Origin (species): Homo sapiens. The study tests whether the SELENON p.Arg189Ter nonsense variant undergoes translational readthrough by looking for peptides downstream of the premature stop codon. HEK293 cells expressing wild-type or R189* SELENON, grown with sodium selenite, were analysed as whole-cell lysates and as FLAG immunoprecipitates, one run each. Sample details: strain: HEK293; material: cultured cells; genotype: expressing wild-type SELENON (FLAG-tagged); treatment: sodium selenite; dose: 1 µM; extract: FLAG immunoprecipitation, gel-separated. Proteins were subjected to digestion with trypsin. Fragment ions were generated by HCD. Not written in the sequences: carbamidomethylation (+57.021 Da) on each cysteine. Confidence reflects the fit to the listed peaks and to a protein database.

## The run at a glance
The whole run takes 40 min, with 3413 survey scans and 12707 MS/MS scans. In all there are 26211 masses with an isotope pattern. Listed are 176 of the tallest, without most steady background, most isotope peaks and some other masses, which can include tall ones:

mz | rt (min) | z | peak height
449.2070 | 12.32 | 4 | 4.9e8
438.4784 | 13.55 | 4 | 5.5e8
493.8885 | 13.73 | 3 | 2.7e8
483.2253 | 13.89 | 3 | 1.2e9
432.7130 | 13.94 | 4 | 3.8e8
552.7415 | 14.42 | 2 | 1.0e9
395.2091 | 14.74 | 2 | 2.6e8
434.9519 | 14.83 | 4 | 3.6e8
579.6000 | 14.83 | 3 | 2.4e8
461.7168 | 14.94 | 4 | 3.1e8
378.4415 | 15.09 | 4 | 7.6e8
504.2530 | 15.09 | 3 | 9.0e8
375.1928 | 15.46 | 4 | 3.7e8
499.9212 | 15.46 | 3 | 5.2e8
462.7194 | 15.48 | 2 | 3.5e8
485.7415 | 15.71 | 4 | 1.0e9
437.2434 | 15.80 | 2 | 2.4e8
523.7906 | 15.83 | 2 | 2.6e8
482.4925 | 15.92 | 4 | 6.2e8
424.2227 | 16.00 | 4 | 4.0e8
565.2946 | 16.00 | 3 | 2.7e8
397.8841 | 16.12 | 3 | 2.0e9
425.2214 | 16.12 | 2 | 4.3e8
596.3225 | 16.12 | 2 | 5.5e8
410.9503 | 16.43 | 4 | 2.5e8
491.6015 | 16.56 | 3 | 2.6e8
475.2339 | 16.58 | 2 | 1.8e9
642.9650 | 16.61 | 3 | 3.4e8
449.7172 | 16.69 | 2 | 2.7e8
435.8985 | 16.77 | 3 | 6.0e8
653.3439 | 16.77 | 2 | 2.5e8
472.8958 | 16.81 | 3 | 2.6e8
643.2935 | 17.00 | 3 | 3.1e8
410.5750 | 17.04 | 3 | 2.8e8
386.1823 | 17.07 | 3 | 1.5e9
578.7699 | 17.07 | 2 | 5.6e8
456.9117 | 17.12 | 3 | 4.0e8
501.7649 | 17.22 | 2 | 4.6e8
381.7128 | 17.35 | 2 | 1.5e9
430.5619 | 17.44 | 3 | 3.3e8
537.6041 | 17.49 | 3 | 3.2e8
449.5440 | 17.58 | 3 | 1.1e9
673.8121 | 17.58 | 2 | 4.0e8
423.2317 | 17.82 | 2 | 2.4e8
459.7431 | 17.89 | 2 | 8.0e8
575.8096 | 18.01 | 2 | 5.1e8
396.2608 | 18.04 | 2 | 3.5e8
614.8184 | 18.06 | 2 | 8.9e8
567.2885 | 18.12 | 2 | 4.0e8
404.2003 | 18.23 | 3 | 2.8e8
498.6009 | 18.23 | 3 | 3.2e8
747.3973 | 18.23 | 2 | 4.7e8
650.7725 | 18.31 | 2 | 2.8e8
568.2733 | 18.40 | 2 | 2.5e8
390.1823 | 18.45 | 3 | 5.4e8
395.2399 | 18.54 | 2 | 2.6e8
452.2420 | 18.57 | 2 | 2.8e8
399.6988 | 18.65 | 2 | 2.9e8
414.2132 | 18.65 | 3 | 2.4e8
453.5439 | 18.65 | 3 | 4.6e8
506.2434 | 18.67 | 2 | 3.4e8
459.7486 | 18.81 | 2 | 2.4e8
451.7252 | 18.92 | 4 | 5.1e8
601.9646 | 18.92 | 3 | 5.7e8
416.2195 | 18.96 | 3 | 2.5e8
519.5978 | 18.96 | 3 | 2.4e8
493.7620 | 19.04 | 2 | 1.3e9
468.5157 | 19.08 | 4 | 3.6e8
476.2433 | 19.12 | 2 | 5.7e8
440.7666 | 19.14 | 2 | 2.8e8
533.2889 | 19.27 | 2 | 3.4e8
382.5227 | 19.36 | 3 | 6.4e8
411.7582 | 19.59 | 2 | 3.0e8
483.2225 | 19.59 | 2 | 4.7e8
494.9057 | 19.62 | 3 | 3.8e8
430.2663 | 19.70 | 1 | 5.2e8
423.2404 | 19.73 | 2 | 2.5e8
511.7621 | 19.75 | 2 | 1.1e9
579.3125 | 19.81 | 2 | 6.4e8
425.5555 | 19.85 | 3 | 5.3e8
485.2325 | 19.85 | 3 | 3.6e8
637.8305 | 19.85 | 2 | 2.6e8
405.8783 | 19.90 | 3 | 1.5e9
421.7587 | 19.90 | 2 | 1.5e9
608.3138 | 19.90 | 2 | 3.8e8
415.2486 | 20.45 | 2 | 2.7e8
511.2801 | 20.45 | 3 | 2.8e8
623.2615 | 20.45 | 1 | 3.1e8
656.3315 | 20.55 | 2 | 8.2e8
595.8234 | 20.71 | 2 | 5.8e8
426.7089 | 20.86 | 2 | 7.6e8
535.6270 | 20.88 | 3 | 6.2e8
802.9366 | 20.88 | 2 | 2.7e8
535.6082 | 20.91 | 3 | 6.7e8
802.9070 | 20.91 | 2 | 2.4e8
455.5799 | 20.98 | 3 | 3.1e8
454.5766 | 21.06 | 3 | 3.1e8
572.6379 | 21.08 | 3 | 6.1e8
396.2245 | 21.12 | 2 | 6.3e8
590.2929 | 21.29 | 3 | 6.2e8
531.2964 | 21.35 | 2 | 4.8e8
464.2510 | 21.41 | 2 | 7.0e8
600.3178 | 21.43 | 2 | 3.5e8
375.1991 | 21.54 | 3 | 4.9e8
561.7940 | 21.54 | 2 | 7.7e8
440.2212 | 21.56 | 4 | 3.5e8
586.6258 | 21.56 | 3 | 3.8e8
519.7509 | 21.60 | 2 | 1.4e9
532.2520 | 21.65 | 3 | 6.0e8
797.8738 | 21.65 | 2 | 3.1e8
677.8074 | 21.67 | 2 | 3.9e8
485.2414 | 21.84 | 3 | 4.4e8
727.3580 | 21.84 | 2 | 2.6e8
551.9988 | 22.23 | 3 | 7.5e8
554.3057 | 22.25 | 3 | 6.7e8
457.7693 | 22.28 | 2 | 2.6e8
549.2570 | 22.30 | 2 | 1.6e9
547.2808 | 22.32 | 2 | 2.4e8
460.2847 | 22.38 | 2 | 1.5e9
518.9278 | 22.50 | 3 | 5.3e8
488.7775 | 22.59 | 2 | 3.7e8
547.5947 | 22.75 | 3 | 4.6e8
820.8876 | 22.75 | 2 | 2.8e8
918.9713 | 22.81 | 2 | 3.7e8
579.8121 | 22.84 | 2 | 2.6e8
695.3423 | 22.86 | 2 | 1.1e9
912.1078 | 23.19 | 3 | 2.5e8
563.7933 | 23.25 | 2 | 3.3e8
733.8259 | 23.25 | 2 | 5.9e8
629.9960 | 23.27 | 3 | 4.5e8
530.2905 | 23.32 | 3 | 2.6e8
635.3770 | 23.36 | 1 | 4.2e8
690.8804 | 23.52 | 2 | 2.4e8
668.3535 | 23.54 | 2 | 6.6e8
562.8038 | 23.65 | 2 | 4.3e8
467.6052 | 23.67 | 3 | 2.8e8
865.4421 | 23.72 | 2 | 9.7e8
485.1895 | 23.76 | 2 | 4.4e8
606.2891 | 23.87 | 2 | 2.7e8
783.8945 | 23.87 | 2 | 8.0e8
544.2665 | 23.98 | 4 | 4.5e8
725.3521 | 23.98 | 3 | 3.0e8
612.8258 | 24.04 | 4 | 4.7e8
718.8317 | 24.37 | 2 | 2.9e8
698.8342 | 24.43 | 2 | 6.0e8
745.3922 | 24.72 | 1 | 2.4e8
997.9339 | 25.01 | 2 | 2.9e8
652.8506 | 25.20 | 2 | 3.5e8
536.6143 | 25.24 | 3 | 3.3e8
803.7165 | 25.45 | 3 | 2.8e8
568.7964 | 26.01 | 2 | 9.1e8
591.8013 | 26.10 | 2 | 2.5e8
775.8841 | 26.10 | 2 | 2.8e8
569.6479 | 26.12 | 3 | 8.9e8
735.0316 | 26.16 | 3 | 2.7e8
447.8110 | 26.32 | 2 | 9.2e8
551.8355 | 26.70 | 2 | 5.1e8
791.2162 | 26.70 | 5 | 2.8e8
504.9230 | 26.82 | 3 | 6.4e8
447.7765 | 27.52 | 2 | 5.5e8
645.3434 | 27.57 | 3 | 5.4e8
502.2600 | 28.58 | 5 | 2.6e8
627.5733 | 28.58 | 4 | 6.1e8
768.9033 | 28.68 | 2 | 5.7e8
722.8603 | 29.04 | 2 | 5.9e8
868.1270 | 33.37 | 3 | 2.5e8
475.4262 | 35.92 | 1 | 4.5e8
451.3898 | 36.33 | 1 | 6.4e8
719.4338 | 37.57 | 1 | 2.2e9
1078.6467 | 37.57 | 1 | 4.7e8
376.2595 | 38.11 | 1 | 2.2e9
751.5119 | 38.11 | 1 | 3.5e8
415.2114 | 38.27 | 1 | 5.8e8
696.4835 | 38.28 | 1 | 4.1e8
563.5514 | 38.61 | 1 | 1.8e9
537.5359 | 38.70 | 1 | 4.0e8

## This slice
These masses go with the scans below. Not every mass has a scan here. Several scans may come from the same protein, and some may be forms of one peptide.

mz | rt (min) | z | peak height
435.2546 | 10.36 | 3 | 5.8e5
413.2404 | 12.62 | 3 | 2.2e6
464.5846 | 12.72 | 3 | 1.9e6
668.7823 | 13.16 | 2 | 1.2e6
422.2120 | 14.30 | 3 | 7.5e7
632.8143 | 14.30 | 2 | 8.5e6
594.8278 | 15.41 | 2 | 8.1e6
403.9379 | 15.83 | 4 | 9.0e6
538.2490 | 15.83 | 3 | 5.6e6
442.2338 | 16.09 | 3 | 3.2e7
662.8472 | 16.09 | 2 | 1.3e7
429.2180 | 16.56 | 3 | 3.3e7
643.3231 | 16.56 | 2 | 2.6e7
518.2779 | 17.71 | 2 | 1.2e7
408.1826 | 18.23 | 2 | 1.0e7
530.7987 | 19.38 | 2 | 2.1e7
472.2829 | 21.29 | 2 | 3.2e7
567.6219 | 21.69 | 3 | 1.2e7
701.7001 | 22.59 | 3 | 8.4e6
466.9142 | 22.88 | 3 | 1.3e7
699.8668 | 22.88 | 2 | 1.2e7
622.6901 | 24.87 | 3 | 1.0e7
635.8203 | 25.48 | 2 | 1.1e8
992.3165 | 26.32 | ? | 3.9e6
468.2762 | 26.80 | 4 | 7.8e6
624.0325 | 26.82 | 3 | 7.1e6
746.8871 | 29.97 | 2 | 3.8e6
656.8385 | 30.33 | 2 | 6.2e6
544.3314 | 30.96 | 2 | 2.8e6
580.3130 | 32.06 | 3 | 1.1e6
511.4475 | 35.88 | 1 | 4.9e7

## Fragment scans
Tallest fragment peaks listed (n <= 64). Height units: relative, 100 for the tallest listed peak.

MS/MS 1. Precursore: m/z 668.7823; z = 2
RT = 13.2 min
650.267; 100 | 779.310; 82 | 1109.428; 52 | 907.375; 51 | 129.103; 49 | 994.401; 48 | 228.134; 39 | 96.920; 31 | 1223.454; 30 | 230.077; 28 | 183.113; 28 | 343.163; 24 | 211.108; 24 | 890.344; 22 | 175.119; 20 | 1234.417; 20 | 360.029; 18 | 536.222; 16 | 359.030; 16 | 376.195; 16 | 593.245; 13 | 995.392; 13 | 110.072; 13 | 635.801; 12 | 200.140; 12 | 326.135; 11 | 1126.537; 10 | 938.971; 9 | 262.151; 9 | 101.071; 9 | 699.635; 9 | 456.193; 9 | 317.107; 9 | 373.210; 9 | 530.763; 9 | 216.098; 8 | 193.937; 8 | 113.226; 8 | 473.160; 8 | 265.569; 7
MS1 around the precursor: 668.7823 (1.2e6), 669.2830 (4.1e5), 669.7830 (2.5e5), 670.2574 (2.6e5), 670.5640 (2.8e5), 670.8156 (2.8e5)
Interpretation: INDSQEGGCNSR [near certain, 99%]
Source protein: tRNA (carboxymethyluridine(34)-5-O)-methyltransferase ALKBH8 (ALKBH8, Q96BT7)
Matched peaks: Q immonium at 101.071, y_1 at 175.119, a_2 at 200.140, b_2-17 at 211.108, int. SQ at 216.098, b_2 at 228.134, int. ND at 230.077, y_2 at 262.151, int. NDS at 317.107, b_3-17 at 326.135, b_3 at 343.163, y_3 at 376.195, y_4 at 536.222, y_5 at 593.245, y_6 at 650.267, y_7 at 779.310, y_8-17 at 890.344, y_8 at 907.375, y_9 at 994.401, y_10 at 1109.428

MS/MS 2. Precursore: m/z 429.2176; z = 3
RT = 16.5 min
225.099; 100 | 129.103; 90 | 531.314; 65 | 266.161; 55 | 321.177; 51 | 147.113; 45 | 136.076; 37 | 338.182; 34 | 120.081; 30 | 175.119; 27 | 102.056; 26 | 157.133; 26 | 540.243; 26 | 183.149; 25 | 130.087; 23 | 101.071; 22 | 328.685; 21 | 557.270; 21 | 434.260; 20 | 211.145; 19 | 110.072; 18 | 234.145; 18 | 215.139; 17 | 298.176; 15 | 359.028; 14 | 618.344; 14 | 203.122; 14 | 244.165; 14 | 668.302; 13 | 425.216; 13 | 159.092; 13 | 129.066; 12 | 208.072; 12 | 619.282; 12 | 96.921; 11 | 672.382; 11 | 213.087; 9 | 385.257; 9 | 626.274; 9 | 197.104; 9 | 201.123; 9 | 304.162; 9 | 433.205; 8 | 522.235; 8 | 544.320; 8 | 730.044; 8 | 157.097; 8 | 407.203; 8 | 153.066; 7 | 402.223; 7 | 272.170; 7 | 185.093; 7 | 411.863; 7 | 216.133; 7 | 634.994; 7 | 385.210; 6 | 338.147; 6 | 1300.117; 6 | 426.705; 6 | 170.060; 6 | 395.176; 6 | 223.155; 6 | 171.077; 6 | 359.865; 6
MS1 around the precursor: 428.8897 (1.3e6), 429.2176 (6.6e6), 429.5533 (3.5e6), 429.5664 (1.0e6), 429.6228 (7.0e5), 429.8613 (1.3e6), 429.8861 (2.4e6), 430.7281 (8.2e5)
Interpretation: SHISDQSPLSSK [near certain, 99%]
Source protein: Lamina-associated polypeptide 2, isoform alpha (TMPO, P42166)
Matched peaks: Q immonium at 101.071, H immonium at 110.072, y_1-18 at 129.103, y_1-17 at 130.087, y_1 at 147.113, int. SP-28 at 157.097, int. PL-28 at 183.149, int. SP at 185.093, a_2 at 197.104, int. IS at 201.123, int. PL at 211.145, y_2-18 at 216.133, b_2 at 225.099, y_2 at 234.145, y_5^2+ at 266.161, int. SPL at 298.176, y_3 at 321.177, b_3 at 338.182, int. SPLS at 385.210, b_4-18 at 407.203, b_4 at 425.216, y_4 at 434.260, b_5-18 at 522.235, y_5 at 531.314, b_5 at 540.243, y_6 at 618.344, b_6 at 668.302

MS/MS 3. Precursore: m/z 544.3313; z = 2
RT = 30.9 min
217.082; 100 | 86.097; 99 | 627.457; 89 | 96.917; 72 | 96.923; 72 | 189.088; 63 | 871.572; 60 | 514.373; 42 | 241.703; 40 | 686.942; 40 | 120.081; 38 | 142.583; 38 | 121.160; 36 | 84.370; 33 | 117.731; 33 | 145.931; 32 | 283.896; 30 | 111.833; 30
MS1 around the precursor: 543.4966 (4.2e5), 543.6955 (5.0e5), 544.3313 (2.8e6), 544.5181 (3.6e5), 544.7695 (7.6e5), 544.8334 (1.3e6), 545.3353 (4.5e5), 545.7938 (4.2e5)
Interpretation: SEMLLLLLR [very likely, 90%]
Source protein: Integrator complex subunit 10 (INTS10, Q9NVR2)
Matched peaks: L/I immonium at 86.097, a_2 at 189.088, b_2 at 217.082, y_4 at 514.373, y_5 at 627.457, y_7 at 871.572

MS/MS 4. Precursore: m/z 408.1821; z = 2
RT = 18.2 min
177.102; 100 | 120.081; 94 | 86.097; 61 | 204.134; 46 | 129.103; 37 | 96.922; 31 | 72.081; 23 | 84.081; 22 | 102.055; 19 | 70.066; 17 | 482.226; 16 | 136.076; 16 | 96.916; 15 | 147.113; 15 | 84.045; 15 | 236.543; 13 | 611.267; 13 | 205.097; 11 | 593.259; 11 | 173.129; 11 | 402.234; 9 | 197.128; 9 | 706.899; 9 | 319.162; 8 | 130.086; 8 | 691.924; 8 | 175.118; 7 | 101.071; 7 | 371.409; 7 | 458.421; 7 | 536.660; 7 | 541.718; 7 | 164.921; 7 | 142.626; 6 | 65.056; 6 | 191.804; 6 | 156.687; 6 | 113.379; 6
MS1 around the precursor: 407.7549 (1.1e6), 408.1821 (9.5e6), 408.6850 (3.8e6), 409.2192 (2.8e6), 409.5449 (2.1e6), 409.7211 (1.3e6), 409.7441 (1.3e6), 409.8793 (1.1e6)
Interpretation: GFEYDGK [near certain, 99%]
Source protein: Neurolysin, mitochondrial (NLN, Q9BYT8)
Matched peaks: E-18 immonium at 84.045, K-17 immonium at 84.081, E immonium at 102.055, F immonium at 120.081, y_1-18 at 129.103, y_1-17 at 130.086, Y immonium at 136.076, y_1 at 147.113, a_2 at 177.102, y_2 at 204.134, b_2 at 205.097, y_3 at 319.162, y_4 at 482.226, y_5-18 at 593.259, y_5 at 611.267

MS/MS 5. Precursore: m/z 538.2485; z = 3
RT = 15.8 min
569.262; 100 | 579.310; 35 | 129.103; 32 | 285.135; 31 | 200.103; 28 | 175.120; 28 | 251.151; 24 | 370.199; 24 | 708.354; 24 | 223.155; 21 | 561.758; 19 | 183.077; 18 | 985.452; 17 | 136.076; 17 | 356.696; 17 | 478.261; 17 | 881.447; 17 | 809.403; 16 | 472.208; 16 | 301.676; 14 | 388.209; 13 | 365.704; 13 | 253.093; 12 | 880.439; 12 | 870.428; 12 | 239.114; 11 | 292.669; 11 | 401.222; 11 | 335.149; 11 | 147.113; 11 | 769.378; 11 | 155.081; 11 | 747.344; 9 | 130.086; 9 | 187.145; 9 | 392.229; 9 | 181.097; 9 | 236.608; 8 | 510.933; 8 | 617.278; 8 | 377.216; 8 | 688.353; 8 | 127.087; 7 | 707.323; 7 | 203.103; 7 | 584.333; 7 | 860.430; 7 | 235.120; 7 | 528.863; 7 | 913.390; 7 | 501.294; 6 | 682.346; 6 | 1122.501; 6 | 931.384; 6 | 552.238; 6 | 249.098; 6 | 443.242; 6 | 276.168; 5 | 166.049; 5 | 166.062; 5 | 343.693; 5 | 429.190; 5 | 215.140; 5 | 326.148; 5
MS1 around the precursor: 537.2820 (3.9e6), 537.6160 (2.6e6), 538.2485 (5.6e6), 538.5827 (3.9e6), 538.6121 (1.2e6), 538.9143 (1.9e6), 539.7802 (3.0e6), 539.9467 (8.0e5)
Interpretation: AQYQHDTSLPHCR [near certain, 99%]
Source protein: General transcription and DNA repair factor IIH helicase subunit XPD (ERCC2, P18074)
Matched peaks: Y immonium at 136.076, y_1 at 175.120, b_2-17 at 183.077, b_2 at 200.103, int. PH at 235.120, y_3^2+ at 236.608, int. HD at 253.093, y_4^2+ at 285.135, y_2 at 335.149, int. YQH at 429.190, y_3 at 472.208, y_4-17 at 552.238, y_9^2+ at 561.758, y_4 at 569.262, y_10-17^2+ at 617.278, y_5 at 682.346, y_11^2+ at 707.323, y_6 at 769.378, y_7 at 870.428, b_8 at 931.384, y_8 at 985.452, y_9 at 1122.501
Likely co-fragmented peptide: HIHITQATETTTTR, charge 3, m/z 537.28; its peaks: b_2 at 251.151, y_2 at 276.168, y_3 at 377.216, b_3 at 388.209, y_4 at 478.261, b_4 at 501.294, y_5 at 579.310, y_6 at 708.354, y_7 at 809.403, y_8 at 880.439

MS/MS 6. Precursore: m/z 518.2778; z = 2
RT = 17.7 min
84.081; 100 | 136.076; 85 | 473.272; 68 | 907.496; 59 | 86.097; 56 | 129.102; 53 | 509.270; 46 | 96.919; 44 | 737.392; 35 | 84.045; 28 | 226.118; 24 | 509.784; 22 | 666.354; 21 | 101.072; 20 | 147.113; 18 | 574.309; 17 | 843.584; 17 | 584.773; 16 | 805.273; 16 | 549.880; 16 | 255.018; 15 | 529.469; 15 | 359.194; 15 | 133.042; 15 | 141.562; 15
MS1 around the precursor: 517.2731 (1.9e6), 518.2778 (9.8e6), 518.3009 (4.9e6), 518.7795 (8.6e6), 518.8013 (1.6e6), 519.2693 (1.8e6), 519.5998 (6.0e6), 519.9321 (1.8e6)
Interpretation: QGLYTPQTK [near certain, 99%]
Source protein: Kinetochore protein NDC80 homolog (NDC80, O14777)
Matched peaks: Q-17 immonium at 84.045, K-17 immonium at 84.081, L/I immonium at 86.097, a_1 at 101.072, y_1-18 at 129.102, Y immonium at 136.076, y_1 at 147.113, int. PQ at 226.118, y_3-17 at 359.194, y_4 at 473.272, prec-18^2+ at 509.270, y_5 at 574.309, y_6 at 737.392, y_8 at 907.496

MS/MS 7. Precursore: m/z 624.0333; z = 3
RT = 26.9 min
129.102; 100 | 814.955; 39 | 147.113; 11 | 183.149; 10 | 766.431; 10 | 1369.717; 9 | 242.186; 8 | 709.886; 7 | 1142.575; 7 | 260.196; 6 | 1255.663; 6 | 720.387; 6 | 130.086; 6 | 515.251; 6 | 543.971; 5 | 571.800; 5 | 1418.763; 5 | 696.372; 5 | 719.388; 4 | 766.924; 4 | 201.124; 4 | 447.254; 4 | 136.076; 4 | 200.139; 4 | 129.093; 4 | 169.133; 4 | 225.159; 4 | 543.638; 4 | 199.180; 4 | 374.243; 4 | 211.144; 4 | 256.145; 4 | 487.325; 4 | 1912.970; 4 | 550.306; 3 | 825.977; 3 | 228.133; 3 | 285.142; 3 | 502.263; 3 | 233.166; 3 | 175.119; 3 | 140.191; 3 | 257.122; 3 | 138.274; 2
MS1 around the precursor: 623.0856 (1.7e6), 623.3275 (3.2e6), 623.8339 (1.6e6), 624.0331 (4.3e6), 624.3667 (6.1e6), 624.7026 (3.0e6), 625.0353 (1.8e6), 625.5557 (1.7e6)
Interpretation: LKPLGEAEREFILNLK [very likely, 90%]
Source protein: Neurolysin, mitochondrial (NLN, Q9BYT8)
Matched peaks: y_1-18 at 129.102, y_1-17 at 130.086, y_1 at 147.113, b_2-17 at 225.159, b_2 at 242.186, y_2 at 260.196, y_3 at 374.243, y_4 at 487.325, y_14^3+ at 543.638, y_14^3+ M+1 at 543.971, y_12^2+ at 709.886, y_13^2+ at 766.431, y_14^2+ at 814.955, y_12 at 1418.763

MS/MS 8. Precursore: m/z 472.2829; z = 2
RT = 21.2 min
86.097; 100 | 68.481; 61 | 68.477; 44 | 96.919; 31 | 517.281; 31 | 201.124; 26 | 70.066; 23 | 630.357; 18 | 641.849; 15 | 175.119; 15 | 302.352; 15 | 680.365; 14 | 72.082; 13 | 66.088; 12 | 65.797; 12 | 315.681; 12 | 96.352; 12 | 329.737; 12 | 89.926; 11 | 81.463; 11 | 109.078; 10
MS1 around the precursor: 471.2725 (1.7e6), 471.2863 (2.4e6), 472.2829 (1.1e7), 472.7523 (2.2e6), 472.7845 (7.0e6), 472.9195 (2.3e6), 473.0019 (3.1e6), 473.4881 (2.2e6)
Interpretation: LSIIGPTSR [very likely, 95%]
Source protein: Mitogen-activated protein kinase kinase kinase 2 (MAP3K2, Q9Y2U5)
Matched peaks: P immonium at 70.066, L/I immonium at 86.097, y_1 at 175.119, b_2 at 201.124, y_6^2+ at 315.681, y_5 at 517.281, y_6 at 630.357

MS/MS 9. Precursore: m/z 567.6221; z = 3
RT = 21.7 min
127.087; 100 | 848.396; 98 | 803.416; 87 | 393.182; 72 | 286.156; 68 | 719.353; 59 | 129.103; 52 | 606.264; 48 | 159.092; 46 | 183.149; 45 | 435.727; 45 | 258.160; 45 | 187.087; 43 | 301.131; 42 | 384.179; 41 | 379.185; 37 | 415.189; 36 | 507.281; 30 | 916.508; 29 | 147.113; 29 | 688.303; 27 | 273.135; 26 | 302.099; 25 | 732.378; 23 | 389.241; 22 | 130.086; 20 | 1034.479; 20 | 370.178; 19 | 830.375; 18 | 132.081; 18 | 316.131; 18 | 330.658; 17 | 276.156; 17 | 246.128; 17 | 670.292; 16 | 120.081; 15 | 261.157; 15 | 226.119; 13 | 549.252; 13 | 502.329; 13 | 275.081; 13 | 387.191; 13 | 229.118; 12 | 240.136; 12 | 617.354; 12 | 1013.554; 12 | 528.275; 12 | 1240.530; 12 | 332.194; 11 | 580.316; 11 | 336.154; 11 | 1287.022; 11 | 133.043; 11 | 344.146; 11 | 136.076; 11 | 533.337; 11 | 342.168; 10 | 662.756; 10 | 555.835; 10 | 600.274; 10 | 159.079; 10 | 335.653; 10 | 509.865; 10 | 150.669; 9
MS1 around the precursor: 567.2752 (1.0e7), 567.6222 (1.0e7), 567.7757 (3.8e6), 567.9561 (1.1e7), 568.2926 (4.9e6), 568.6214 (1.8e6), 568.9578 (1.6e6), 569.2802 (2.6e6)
Interpretation: HYKDGSPIADDLLEK [near certain, 99%]
Source protein: Neurolysin, mitochondrial (NLN, Q9BYT8)
Matched peaks: y_1-18 at 129.103, y_1-17 at 130.086, Y immonium at 136.076, y_1 at 147.113, a_2 at 273.135, y_2 at 276.156, b_2 at 301.131, int. ADD at 302.099, b_6-18^2+ at 335.653, int. DDL at 344.146, b_7-18^2+ at 384.179, y_3 at 389.241, b_7^2+ at 393.182, y_4 at 502.329, y_9^2+ at 507.281, b_11^2+ at 600.274, y_5 at 617.354, b_6-18 at 670.292, b_6 at 688.303, y_6 at 732.378, y_7 at 803.416, y_8 at 916.508, y_9 at 1013.554
Likely co-fragmented peptide: VWELGGCANK, charge 2, m/z 567.27; its peaks: y_2 at 261.157, b_2 at 286.156, y_3 at 332.194, y_6 at 606.264, y_7 at 719.353, y_8 at 848.396, y_9 at 1034.479

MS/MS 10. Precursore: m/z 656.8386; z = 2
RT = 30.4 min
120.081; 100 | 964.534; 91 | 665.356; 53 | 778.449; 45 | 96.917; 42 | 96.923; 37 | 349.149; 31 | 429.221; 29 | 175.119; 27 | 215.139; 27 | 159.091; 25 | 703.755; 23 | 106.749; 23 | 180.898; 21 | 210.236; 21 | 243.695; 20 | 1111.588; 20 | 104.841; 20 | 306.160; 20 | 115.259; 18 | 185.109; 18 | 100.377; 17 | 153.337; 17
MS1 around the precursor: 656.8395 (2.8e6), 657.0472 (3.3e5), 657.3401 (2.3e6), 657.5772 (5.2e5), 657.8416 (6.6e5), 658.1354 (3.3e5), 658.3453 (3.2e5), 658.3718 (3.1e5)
Interpretation: NSFWIYDIVR [near certain, 99%]
Source protein: Muskelin (MKLN1, Q9UL63)
Matched peaks: F immonium at 120.081, W immonium at 159.091, y_1 at 175.119, b_3 at 349.149, y_5 at 665.356, y_6 at 778.449, y_7 at 964.534, y_8 at 1111.588

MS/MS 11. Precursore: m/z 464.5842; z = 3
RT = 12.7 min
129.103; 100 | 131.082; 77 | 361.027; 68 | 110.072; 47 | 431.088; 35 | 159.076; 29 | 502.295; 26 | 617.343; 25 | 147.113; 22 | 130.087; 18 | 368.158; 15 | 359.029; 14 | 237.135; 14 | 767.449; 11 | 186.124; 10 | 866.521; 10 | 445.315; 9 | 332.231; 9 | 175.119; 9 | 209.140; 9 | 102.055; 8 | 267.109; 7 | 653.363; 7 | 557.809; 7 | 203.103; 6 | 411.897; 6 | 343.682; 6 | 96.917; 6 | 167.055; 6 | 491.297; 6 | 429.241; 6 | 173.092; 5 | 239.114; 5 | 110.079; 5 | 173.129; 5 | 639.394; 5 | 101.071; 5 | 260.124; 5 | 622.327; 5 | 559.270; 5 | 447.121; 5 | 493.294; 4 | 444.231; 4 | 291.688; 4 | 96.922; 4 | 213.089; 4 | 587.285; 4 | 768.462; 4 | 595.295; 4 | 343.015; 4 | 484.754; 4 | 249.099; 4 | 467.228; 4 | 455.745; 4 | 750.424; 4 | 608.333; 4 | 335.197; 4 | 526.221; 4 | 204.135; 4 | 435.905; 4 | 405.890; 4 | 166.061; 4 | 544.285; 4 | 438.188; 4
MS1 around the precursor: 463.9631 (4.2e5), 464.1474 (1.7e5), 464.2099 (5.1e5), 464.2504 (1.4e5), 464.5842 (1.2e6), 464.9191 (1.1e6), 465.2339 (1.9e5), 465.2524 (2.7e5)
Interpretation: SATEHVQGHLGKK [near certain, 99%]
Source protein: Beta-adrenergic receptor kinase 1 (GRK2, P25098)
Matched peaks: Q immonium at 101.071, E immonium at 102.055, H immonium at 110.072, y_1-18 at 129.103, y_1-17 at 130.087, a_2 at 131.082, y_1 at 147.113, b_2 at 159.076, int. AT at 173.092, int. GK at 186.124, int. HV-28 at 209.140, int. HV at 237.135, int. EH-28 at 239.114, int. EH-18 at 249.099, b_3 at 260.124, int. EH at 267.109, y_5^2+ at 291.688, y_3 at 332.231, int. TEH at 368.158, y_11^3+ at 411.897, y_4 at 445.315, int. TEHV at 467.228, y_9^2+ at 502.295, b_5 at 526.221, y_10-18^2+ at 557.809, b_11^2+ at 559.270, y_11-18^2+ at 608.333, y_11^2+ at 617.343, y_6 at 639.394, y_7-17 at 750.424, y_7 at 767.449, y_8 at 866.521

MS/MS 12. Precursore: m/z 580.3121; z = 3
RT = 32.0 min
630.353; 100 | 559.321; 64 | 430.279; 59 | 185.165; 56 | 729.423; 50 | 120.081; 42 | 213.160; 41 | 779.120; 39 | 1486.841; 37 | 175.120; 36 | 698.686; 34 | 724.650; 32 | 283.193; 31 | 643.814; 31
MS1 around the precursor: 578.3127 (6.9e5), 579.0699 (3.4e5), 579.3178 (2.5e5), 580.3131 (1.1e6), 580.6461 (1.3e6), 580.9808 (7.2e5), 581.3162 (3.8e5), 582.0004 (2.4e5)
Interpretation: LVYMGFDALVAEAALR [very likely, 90%]
Source protein: NEDD8 ultimate buster 1 (NUB1, Q9Y5A7)
Matched peaks: F immonium at 120.081, y_1 at 175.120, a_2 at 185.165, b_2 at 213.160, y_4 at 430.279, y_5 at 559.321, y_6 at 630.353, y_7 at 729.423

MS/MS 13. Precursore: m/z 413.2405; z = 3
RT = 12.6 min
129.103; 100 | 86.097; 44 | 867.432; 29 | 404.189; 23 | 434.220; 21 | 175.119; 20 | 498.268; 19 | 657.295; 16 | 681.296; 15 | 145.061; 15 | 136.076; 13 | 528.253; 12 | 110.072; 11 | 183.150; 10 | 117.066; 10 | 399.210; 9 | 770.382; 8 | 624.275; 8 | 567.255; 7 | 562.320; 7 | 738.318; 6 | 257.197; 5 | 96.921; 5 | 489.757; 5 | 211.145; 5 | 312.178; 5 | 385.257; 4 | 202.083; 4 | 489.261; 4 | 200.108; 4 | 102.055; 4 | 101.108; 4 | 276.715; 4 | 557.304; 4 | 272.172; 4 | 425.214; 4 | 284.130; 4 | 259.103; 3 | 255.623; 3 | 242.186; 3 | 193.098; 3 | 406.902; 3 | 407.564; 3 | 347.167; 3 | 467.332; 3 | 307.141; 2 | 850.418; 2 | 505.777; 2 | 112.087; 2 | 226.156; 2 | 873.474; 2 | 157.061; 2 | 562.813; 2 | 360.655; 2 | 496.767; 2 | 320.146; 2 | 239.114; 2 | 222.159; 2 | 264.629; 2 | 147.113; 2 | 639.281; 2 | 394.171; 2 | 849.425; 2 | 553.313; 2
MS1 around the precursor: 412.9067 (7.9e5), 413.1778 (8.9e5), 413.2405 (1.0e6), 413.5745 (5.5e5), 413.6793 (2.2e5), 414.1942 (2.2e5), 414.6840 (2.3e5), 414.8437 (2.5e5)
Interpretation: KVHTSKGDLPR [very likely, 90%]
Source protein: Lamina-associated polypeptide 2, isoform alpha (TMPO, P42166)
Matched peaks: L/I immonium at 86.097, a_1 at 101.108, H immonium at 110.072, R-17 immonium at 112.087, y_1 at 175.119, b_2-17 at 211.145, y_2 at 272.172, y_3 at 385.257, prec-17^3+ at 407.564, int. VHTS at 425.214, y_9-18^2+ at 496.767, y_9^2+ at 505.777, b_5 at 553.313, y_5 at 557.304, y_8 at 873.474
Likely co-fragmented peptide: LKKPLEESHR, charge 3, m/z 412.91; its peaks: b_2 at 242.186, y_2 at 312.178, y_3 at 399.210, b_4 at 467.332, y_4 at 528.253, y_5 at 657.295, y_6 at 770.382, y_7 at 867.432

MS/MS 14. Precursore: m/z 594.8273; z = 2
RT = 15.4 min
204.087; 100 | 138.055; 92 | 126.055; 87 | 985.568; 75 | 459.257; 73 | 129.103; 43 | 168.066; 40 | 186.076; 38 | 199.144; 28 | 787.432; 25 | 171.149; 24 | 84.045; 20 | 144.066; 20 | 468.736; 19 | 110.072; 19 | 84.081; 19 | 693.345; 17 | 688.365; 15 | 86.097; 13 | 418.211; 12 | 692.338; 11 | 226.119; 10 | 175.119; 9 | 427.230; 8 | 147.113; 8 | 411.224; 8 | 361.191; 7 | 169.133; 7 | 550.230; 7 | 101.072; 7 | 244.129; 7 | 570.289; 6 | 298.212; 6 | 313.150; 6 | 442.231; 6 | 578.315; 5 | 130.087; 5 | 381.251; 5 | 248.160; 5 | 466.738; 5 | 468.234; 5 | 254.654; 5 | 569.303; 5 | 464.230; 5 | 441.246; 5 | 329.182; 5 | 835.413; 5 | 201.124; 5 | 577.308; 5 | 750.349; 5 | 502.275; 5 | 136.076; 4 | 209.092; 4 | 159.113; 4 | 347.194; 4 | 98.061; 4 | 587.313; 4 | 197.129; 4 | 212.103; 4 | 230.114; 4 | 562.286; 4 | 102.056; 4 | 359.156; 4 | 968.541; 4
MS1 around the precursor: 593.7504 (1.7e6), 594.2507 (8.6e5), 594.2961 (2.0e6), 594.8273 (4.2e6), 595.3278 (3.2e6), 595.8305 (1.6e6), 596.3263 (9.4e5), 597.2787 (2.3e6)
Interpretation: VVVTQPNTK with O-linked sugar of composition HexNAc1 (+203.079 Da) (unlocalised) [very likely, 90%]
Source protein: TGF-beta-activated kinase 1 and MAP3K7-binding protein 2 (TAB2, Q9NYJ8)
Matched peaks: Q-17 immonium at 84.045, K-17 immonium at 84.081, Q immonium at 101.072, y_1-18 at 129.103, y_1-17 at 130.087, ox HexNAc fragment at 138.055, ox HexNAc fragment at 144.066, y_1 at 147.113, ox HexNAc-2H2O at 168.066, a_2 at 171.149, ox HexNAc-H2O at 186.076, b_2 at 199.144, int. VT at 201.124, ox HexNAc at 204.087, int. PN at 212.103, int. QP at 226.119, int. TQ at 230.114, y_2 at 248.160, b_3 at 298.212, int. PNT at 313.150, int. VTQ at 329.182, b_4-18 at 381.251, y_4-18 at 441.246, y_4-17 at 442.231, y_4 at 459.257, y_5-18 at 569.303, y_5-17 at 570.289, y_5 at 587.313, y_6 at 688.365, y_7 at 787.432, Y0 at 985.568

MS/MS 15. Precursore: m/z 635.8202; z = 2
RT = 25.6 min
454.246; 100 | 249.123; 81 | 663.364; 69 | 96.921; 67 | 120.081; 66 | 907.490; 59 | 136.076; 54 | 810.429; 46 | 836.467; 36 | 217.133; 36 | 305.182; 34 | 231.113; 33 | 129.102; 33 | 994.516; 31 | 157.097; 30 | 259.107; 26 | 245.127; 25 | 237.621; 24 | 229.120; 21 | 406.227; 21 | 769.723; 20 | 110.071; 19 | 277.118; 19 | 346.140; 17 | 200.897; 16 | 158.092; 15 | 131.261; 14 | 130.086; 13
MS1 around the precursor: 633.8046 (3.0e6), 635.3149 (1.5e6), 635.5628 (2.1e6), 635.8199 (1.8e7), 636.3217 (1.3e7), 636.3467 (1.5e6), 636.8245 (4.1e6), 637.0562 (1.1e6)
Interpretation: EFSPFGSITSAK [near certain, 99%]
Source protein: Polyadenylate-binding protein 4 (PABPC4, Q13310)
Matched peaks: F immonium at 120.081, y_1-18 at 129.102, y_1-17 at 130.086, int. PF-28 at 217.133, int. PF at 245.127, a_2 at 249.123, b_2-18 at 259.107, b_2 at 277.118, y_3 at 305.182, b_3-18 at 346.140, y_4 at 406.227, y_9^2+ at 454.246, y_7 at 663.364, y_8 at 810.429, y_9 at 907.490, y_10 at 994.516

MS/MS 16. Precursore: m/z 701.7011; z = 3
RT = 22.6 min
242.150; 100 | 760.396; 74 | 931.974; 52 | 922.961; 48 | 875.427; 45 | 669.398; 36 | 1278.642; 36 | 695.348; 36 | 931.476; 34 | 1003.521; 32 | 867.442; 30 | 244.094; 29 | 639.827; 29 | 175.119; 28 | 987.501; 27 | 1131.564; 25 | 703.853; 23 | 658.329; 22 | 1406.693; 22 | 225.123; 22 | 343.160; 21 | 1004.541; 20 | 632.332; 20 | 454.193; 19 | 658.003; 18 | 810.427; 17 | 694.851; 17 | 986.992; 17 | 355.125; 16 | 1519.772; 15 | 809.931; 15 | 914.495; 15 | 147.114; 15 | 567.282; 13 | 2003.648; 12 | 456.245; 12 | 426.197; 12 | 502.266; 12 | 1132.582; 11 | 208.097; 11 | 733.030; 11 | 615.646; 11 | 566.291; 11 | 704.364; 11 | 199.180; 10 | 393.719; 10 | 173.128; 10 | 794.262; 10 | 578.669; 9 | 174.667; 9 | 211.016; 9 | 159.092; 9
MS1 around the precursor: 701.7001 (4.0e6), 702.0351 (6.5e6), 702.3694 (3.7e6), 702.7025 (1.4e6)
Interpretation: LQQDVLQFQKN[Deamidated]QTNLER [likely, 75%] / LQQDVLQFQKNQ[Deamidated]TNLER [long shot, 20%]
The fragments leave the site open.
Source protein: Golgi membrane protein 1 (GOLM1, Q8NBJ4)
Matched peaks under the best match: y_1 at 175.119, b_2-17 at 225.123, b_2 at 242.150, int. QD at 244.094, int. QDV at 343.160, int. QDVL at 456.245, y_8^2+ at 502.266, y_9^2+ at 566.291, b_5-17 at 567.282, y_5 at 632.332, y_10^2+ at 639.827, y_11-18^2+ at 694.851, y_11-17^2+ at 695.348, y_11^2+ at 703.853, y_6 at 760.396, y_13^2+ at 809.931, y_13^2+ M+1 at 810.427, y_14^2+ at 867.442, y_7 at 875.427, y_15-17^2+ at 922.961, y_15^2+ at 931.476, y_15^2+ M+1 at 931.974, y_16-17^2+ at 986.992, y_16-17^2+ M+1 at 987.501, y_8 at 1003.521, y_9 at 1131.564, y_10 at 1278.642, y_11 at 1406.693, y_12 at 1519.772

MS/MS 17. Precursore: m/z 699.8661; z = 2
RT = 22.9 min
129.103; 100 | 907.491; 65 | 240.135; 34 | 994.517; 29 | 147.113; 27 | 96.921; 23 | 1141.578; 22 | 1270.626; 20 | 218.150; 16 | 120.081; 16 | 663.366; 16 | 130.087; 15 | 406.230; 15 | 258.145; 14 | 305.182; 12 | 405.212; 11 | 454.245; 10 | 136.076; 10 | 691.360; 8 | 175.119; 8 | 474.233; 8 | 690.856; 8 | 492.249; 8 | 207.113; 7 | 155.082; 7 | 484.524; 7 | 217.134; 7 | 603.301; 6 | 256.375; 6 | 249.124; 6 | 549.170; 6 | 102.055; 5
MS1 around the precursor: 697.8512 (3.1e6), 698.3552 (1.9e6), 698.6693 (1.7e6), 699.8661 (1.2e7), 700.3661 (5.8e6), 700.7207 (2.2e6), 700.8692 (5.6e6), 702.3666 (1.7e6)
Compared with scan 15, the neutral mass is about 128.09 Da heavier. Shared peaks include that scan's y_3, y_4, y_7, y_9, y_9^2+ and y_10. Moved by the same mass: that scan's b_2 to 405.212 (b_3 here).
Interpretation: KEFSPFGSITSAK [near certain, 99%]
Source protein: Polyadenylate-binding protein 4 (PABPC4, Q13310)
Matched peaks: E immonium at 102.055, F immonium at 120.081, y_1-18 at 129.103, y_1-17 at 130.087, y_1 at 147.113, y_2 at 218.150, b_2-18 at 240.135, b_2 at 258.145, y_3 at 305.182, b_3 at 405.212, y_4 at 406.230, y_9^2+ at 454.245, b_4-18 at 474.233, b_4 at 492.249, y_7 at 663.366, prec-18^2+ at 690.856, prec-17^2+ at 691.360, y_9 at 907.491, y_10 at 994.517, y_11 at 1141.578, y_12 at 1270.626

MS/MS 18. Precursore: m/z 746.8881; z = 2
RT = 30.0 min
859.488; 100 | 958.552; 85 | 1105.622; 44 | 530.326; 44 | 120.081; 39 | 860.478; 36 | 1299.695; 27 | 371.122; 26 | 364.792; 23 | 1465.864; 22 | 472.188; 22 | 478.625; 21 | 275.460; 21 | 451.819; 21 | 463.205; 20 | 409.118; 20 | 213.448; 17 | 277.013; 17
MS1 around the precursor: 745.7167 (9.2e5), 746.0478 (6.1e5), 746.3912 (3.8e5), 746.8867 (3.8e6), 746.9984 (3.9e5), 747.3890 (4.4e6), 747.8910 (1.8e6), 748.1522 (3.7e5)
Interpretation: GNDTFVTLDEILR [very likely, 90%]
Source protein: Double-strand break repair protein MRE11 (MRE11, P49959)
Matched peaks: F immonium at 120.081, b_4-17 at 371.122, y_4 at 530.326, y_7 at 859.488, y_8 at 958.552, y_9 at 1105.622

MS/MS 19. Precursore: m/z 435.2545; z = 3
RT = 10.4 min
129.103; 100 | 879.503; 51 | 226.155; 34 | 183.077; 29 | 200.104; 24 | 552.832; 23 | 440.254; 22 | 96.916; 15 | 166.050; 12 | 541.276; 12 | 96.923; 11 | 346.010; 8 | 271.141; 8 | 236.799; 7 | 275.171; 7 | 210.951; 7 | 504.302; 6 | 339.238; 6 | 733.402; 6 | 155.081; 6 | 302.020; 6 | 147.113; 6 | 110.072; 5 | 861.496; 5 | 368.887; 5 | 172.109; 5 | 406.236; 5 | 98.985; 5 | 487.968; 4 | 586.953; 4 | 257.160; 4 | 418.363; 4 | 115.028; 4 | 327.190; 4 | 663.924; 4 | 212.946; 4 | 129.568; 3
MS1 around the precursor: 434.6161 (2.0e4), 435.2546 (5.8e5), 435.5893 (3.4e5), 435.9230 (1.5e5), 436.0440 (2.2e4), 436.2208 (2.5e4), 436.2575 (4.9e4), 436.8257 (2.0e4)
Interpretation: AQPKPLKHEQK [near certain, 99%]
Source protein: FMR1-interacting protein NUFIP2 (NUFIP2, Q7Z417)
Matched peaks: H immonium at 110.072, y_1-18 at 129.103, y_1 at 147.113, a_2 at 172.109, b_2-17 at 183.077, b_2 at 200.104, int. PK at 226.155, y_2-18 at 257.160, y_4^2+ at 271.141, y_2 at 275.171, int. KPL at 339.238, y_9^3+ at 368.887, y_7^2+ at 440.254, y_8^2+ at 504.302, y_4 at 541.276, y_9^2+ at 552.832, int. PLKHEQ at 733.402, y_7-18 at 861.496, y_7 at 879.503

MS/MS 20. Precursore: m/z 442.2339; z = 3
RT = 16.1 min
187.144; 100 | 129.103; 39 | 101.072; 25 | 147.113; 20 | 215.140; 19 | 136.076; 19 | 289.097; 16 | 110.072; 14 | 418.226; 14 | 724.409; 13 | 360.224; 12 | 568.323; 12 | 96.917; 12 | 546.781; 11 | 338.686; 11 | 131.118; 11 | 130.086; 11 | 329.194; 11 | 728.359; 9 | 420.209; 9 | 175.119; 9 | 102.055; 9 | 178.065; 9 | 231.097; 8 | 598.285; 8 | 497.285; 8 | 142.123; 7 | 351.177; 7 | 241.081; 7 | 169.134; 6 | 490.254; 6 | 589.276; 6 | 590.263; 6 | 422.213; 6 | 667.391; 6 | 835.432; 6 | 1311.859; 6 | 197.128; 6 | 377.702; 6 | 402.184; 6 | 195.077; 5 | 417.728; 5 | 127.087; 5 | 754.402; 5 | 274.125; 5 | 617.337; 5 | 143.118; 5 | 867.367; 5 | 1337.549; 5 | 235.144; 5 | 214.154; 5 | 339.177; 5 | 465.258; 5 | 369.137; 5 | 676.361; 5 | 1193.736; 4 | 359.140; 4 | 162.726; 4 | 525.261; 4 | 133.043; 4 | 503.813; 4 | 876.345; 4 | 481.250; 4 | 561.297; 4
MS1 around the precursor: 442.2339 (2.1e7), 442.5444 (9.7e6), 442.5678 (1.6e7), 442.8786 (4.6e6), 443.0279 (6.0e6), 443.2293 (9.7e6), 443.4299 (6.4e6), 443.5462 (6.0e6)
Interpretation: TLEEQGVAHNVK [near certain, 99%]
Source protein: NEDD8 ultimate buster 1 (NUB1, Q9Y5A7)
Matched peaks: Q immonium at 101.072, E immonium at 102.055, H immonium at 110.072, y_1-18 at 129.103, y_1-17 at 130.086, y_1 at 147.113, a_2 at 187.144, b_2-18 at 197.128, b_2 at 215.140, int. HNV at 351.177, y_3 at 360.224, y_8-17^2+ at 418.226, int. VAHN at 422.213, y_4 at 497.285, y_10-18^2+ at 546.781, y_5 at 568.323, y_6 at 667.391, y_7 at 724.409

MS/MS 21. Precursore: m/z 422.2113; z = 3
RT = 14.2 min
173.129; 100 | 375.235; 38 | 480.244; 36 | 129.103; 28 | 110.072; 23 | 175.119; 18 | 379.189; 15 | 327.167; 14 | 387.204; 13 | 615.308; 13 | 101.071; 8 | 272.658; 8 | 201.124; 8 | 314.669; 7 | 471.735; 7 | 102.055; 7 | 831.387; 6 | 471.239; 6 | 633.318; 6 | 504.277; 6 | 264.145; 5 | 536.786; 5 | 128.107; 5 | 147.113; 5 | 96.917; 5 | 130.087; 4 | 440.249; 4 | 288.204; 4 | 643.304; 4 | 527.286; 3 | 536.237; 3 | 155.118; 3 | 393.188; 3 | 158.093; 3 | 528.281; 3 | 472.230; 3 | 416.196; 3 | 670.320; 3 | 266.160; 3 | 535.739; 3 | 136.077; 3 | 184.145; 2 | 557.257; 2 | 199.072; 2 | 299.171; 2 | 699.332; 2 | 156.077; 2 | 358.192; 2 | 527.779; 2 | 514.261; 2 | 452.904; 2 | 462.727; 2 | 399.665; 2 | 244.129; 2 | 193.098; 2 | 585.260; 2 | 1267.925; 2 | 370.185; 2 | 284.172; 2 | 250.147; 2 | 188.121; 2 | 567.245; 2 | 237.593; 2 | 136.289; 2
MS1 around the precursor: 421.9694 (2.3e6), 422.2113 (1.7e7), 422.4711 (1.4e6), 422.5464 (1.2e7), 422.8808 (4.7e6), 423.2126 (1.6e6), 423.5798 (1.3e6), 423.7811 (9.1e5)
Interpretation: RRWEEEGFR [very likely, 85%] / NIFQEEESIR [long shot, 10%]
More than one sequence is compatible with the scan.
Source protein: UDP-N-acetylhexosamine pyrophosphorylase-like protein 1 (UAP1L1, Q3KQV9)
Matched peaks under the best match: E immonium at 102.055, y_1-17 at 158.093, y_1 at 175.119, b_3^2+ at 250.147, b_4^2+ at 314.669, b_5-18^2+ at 370.185, b_5^2+ at 379.189

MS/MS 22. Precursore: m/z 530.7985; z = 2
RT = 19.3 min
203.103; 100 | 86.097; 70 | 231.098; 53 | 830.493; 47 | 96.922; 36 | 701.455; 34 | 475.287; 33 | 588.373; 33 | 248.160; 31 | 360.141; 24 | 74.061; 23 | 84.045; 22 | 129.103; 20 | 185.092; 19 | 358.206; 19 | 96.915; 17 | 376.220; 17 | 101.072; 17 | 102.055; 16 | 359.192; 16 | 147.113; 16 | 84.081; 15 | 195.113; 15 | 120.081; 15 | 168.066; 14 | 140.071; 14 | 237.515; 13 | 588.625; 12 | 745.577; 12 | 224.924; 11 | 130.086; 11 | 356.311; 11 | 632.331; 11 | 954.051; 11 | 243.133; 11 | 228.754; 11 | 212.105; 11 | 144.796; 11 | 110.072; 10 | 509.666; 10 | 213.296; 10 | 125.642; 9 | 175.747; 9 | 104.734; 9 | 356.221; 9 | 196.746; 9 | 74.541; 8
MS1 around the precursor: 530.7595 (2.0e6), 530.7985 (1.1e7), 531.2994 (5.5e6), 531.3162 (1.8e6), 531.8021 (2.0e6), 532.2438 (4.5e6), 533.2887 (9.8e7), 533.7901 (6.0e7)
Interpretation: TEELIVQTK [near certain, 99%]
Source protein: Neurolysin, mitochondrial (NLN, Q9BYT8)
Matched peaks: a_1 at 74.061, E-18 immonium at 84.045, K-17 immonium at 84.081, L/I immonium at 86.097, Q immonium at 101.072, E immonium at 102.055, y_1-18 at 129.103, y_1-17 at 130.086, y_1 at 147.113, a_2 at 203.103, b_2 at 231.098, int. EL at 243.133, y_2 at 248.160, y_3-18 at 358.206, y_3-17 at 359.192, b_3 at 360.141, y_3 at 376.220, y_4 at 475.287, y_5 at 588.373, y_6 at 701.455, y_7 at 830.493

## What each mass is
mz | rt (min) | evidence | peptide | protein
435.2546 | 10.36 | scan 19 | AQPKPLKHEQK | NUFIP2
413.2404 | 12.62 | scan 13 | KVHTSKGDLPR | TMPO
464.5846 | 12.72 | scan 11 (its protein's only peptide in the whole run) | SATEHVQGHLGKK | GRK2 (rests on one peptide)
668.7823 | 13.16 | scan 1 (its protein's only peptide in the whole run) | INDSQEGGCNSR | ALKBH8 (rests on one peptide)
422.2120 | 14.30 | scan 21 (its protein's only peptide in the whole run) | RRWEEEGFR | UAP1L1 (rests on one peptide)
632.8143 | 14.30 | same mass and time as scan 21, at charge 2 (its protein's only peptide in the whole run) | RRWEEEGFR | UAP1L1 (rests on one peptide)
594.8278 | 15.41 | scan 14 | VVVTQPNTK with O-linked sugar of composition HexNAc1 (+203.079 Da); the site is not settled | TAB2
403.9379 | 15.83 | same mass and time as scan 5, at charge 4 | AQYQHDTSLPHCR | ERCC2
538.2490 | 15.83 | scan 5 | AQYQHDTSLPHCR | ERCC2
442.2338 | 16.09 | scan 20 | TLEEQGVAHNVK | NUB1
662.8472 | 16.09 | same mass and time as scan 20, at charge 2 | TLEEQGVAHNVK | NUB1
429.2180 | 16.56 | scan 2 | SHISDQSPLSSK | TMPO
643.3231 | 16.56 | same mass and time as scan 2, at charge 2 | SHISDQSPLSSK | TMPO
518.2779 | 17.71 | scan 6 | QGLYTPQTK | NDC80
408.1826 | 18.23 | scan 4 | GFEYDGK | NLN
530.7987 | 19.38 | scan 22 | TEELIVQTK | NLN
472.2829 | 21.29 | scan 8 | LSIIGPTSR | MAP3K2
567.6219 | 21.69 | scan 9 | HYKDGSPIADDLLEK | NLN
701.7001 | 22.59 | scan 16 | LQQDVLQFQKN[Deamidated]QTNLER (site uncertain) | GOLM1
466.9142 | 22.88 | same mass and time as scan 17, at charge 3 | KEFSPFGSITSAK | PABPC4
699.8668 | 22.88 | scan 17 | KEFSPFGSITSAK | PABPC4
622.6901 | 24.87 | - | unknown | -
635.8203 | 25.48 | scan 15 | EFSPFGSITSAK | PABPC4
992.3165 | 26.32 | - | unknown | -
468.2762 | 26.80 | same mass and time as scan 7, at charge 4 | LKPLGEAEREFILNLK | NLN
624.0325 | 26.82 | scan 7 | LKPLGEAEREFILNLK | NLN
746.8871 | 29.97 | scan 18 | GNDTFVTLDEILR | MRE11
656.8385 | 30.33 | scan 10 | NSFWIYDIVR | MKLN1
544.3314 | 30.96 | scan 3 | SEMLLLLLR | INTS10
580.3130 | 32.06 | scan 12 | LVYMGFDALVAEAALR | NUB1
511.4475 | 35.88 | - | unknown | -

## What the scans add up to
- Scans 2 and 13: 2 peptides of Lamina-associated polypeptide 2, isoform alpha (TMPO, P42166). These scans cover residues 243-253 and 345-356 of its 694 residues.
- Scans 4, 7, 9 and 22: 4 peptides of Neurolysin, mitochondrial (NLN, Q9BYT8). These scans cover residues 61-69, 326-341, 349-355 and 548-562 of its 704 residues.
- Scans 12 and 20: 2 peptides of NEDD8 ultimate buster 1 (NUB1, Q9Y5A7). These scans cover residues 141-152 and 498-513 of its 615 residues.
- Scans 15 and 17: 2 peptides of Polyadenylate-binding protein 4 (PABPC4, Q13310). These scans cover residues 312-324 of its 644 residues.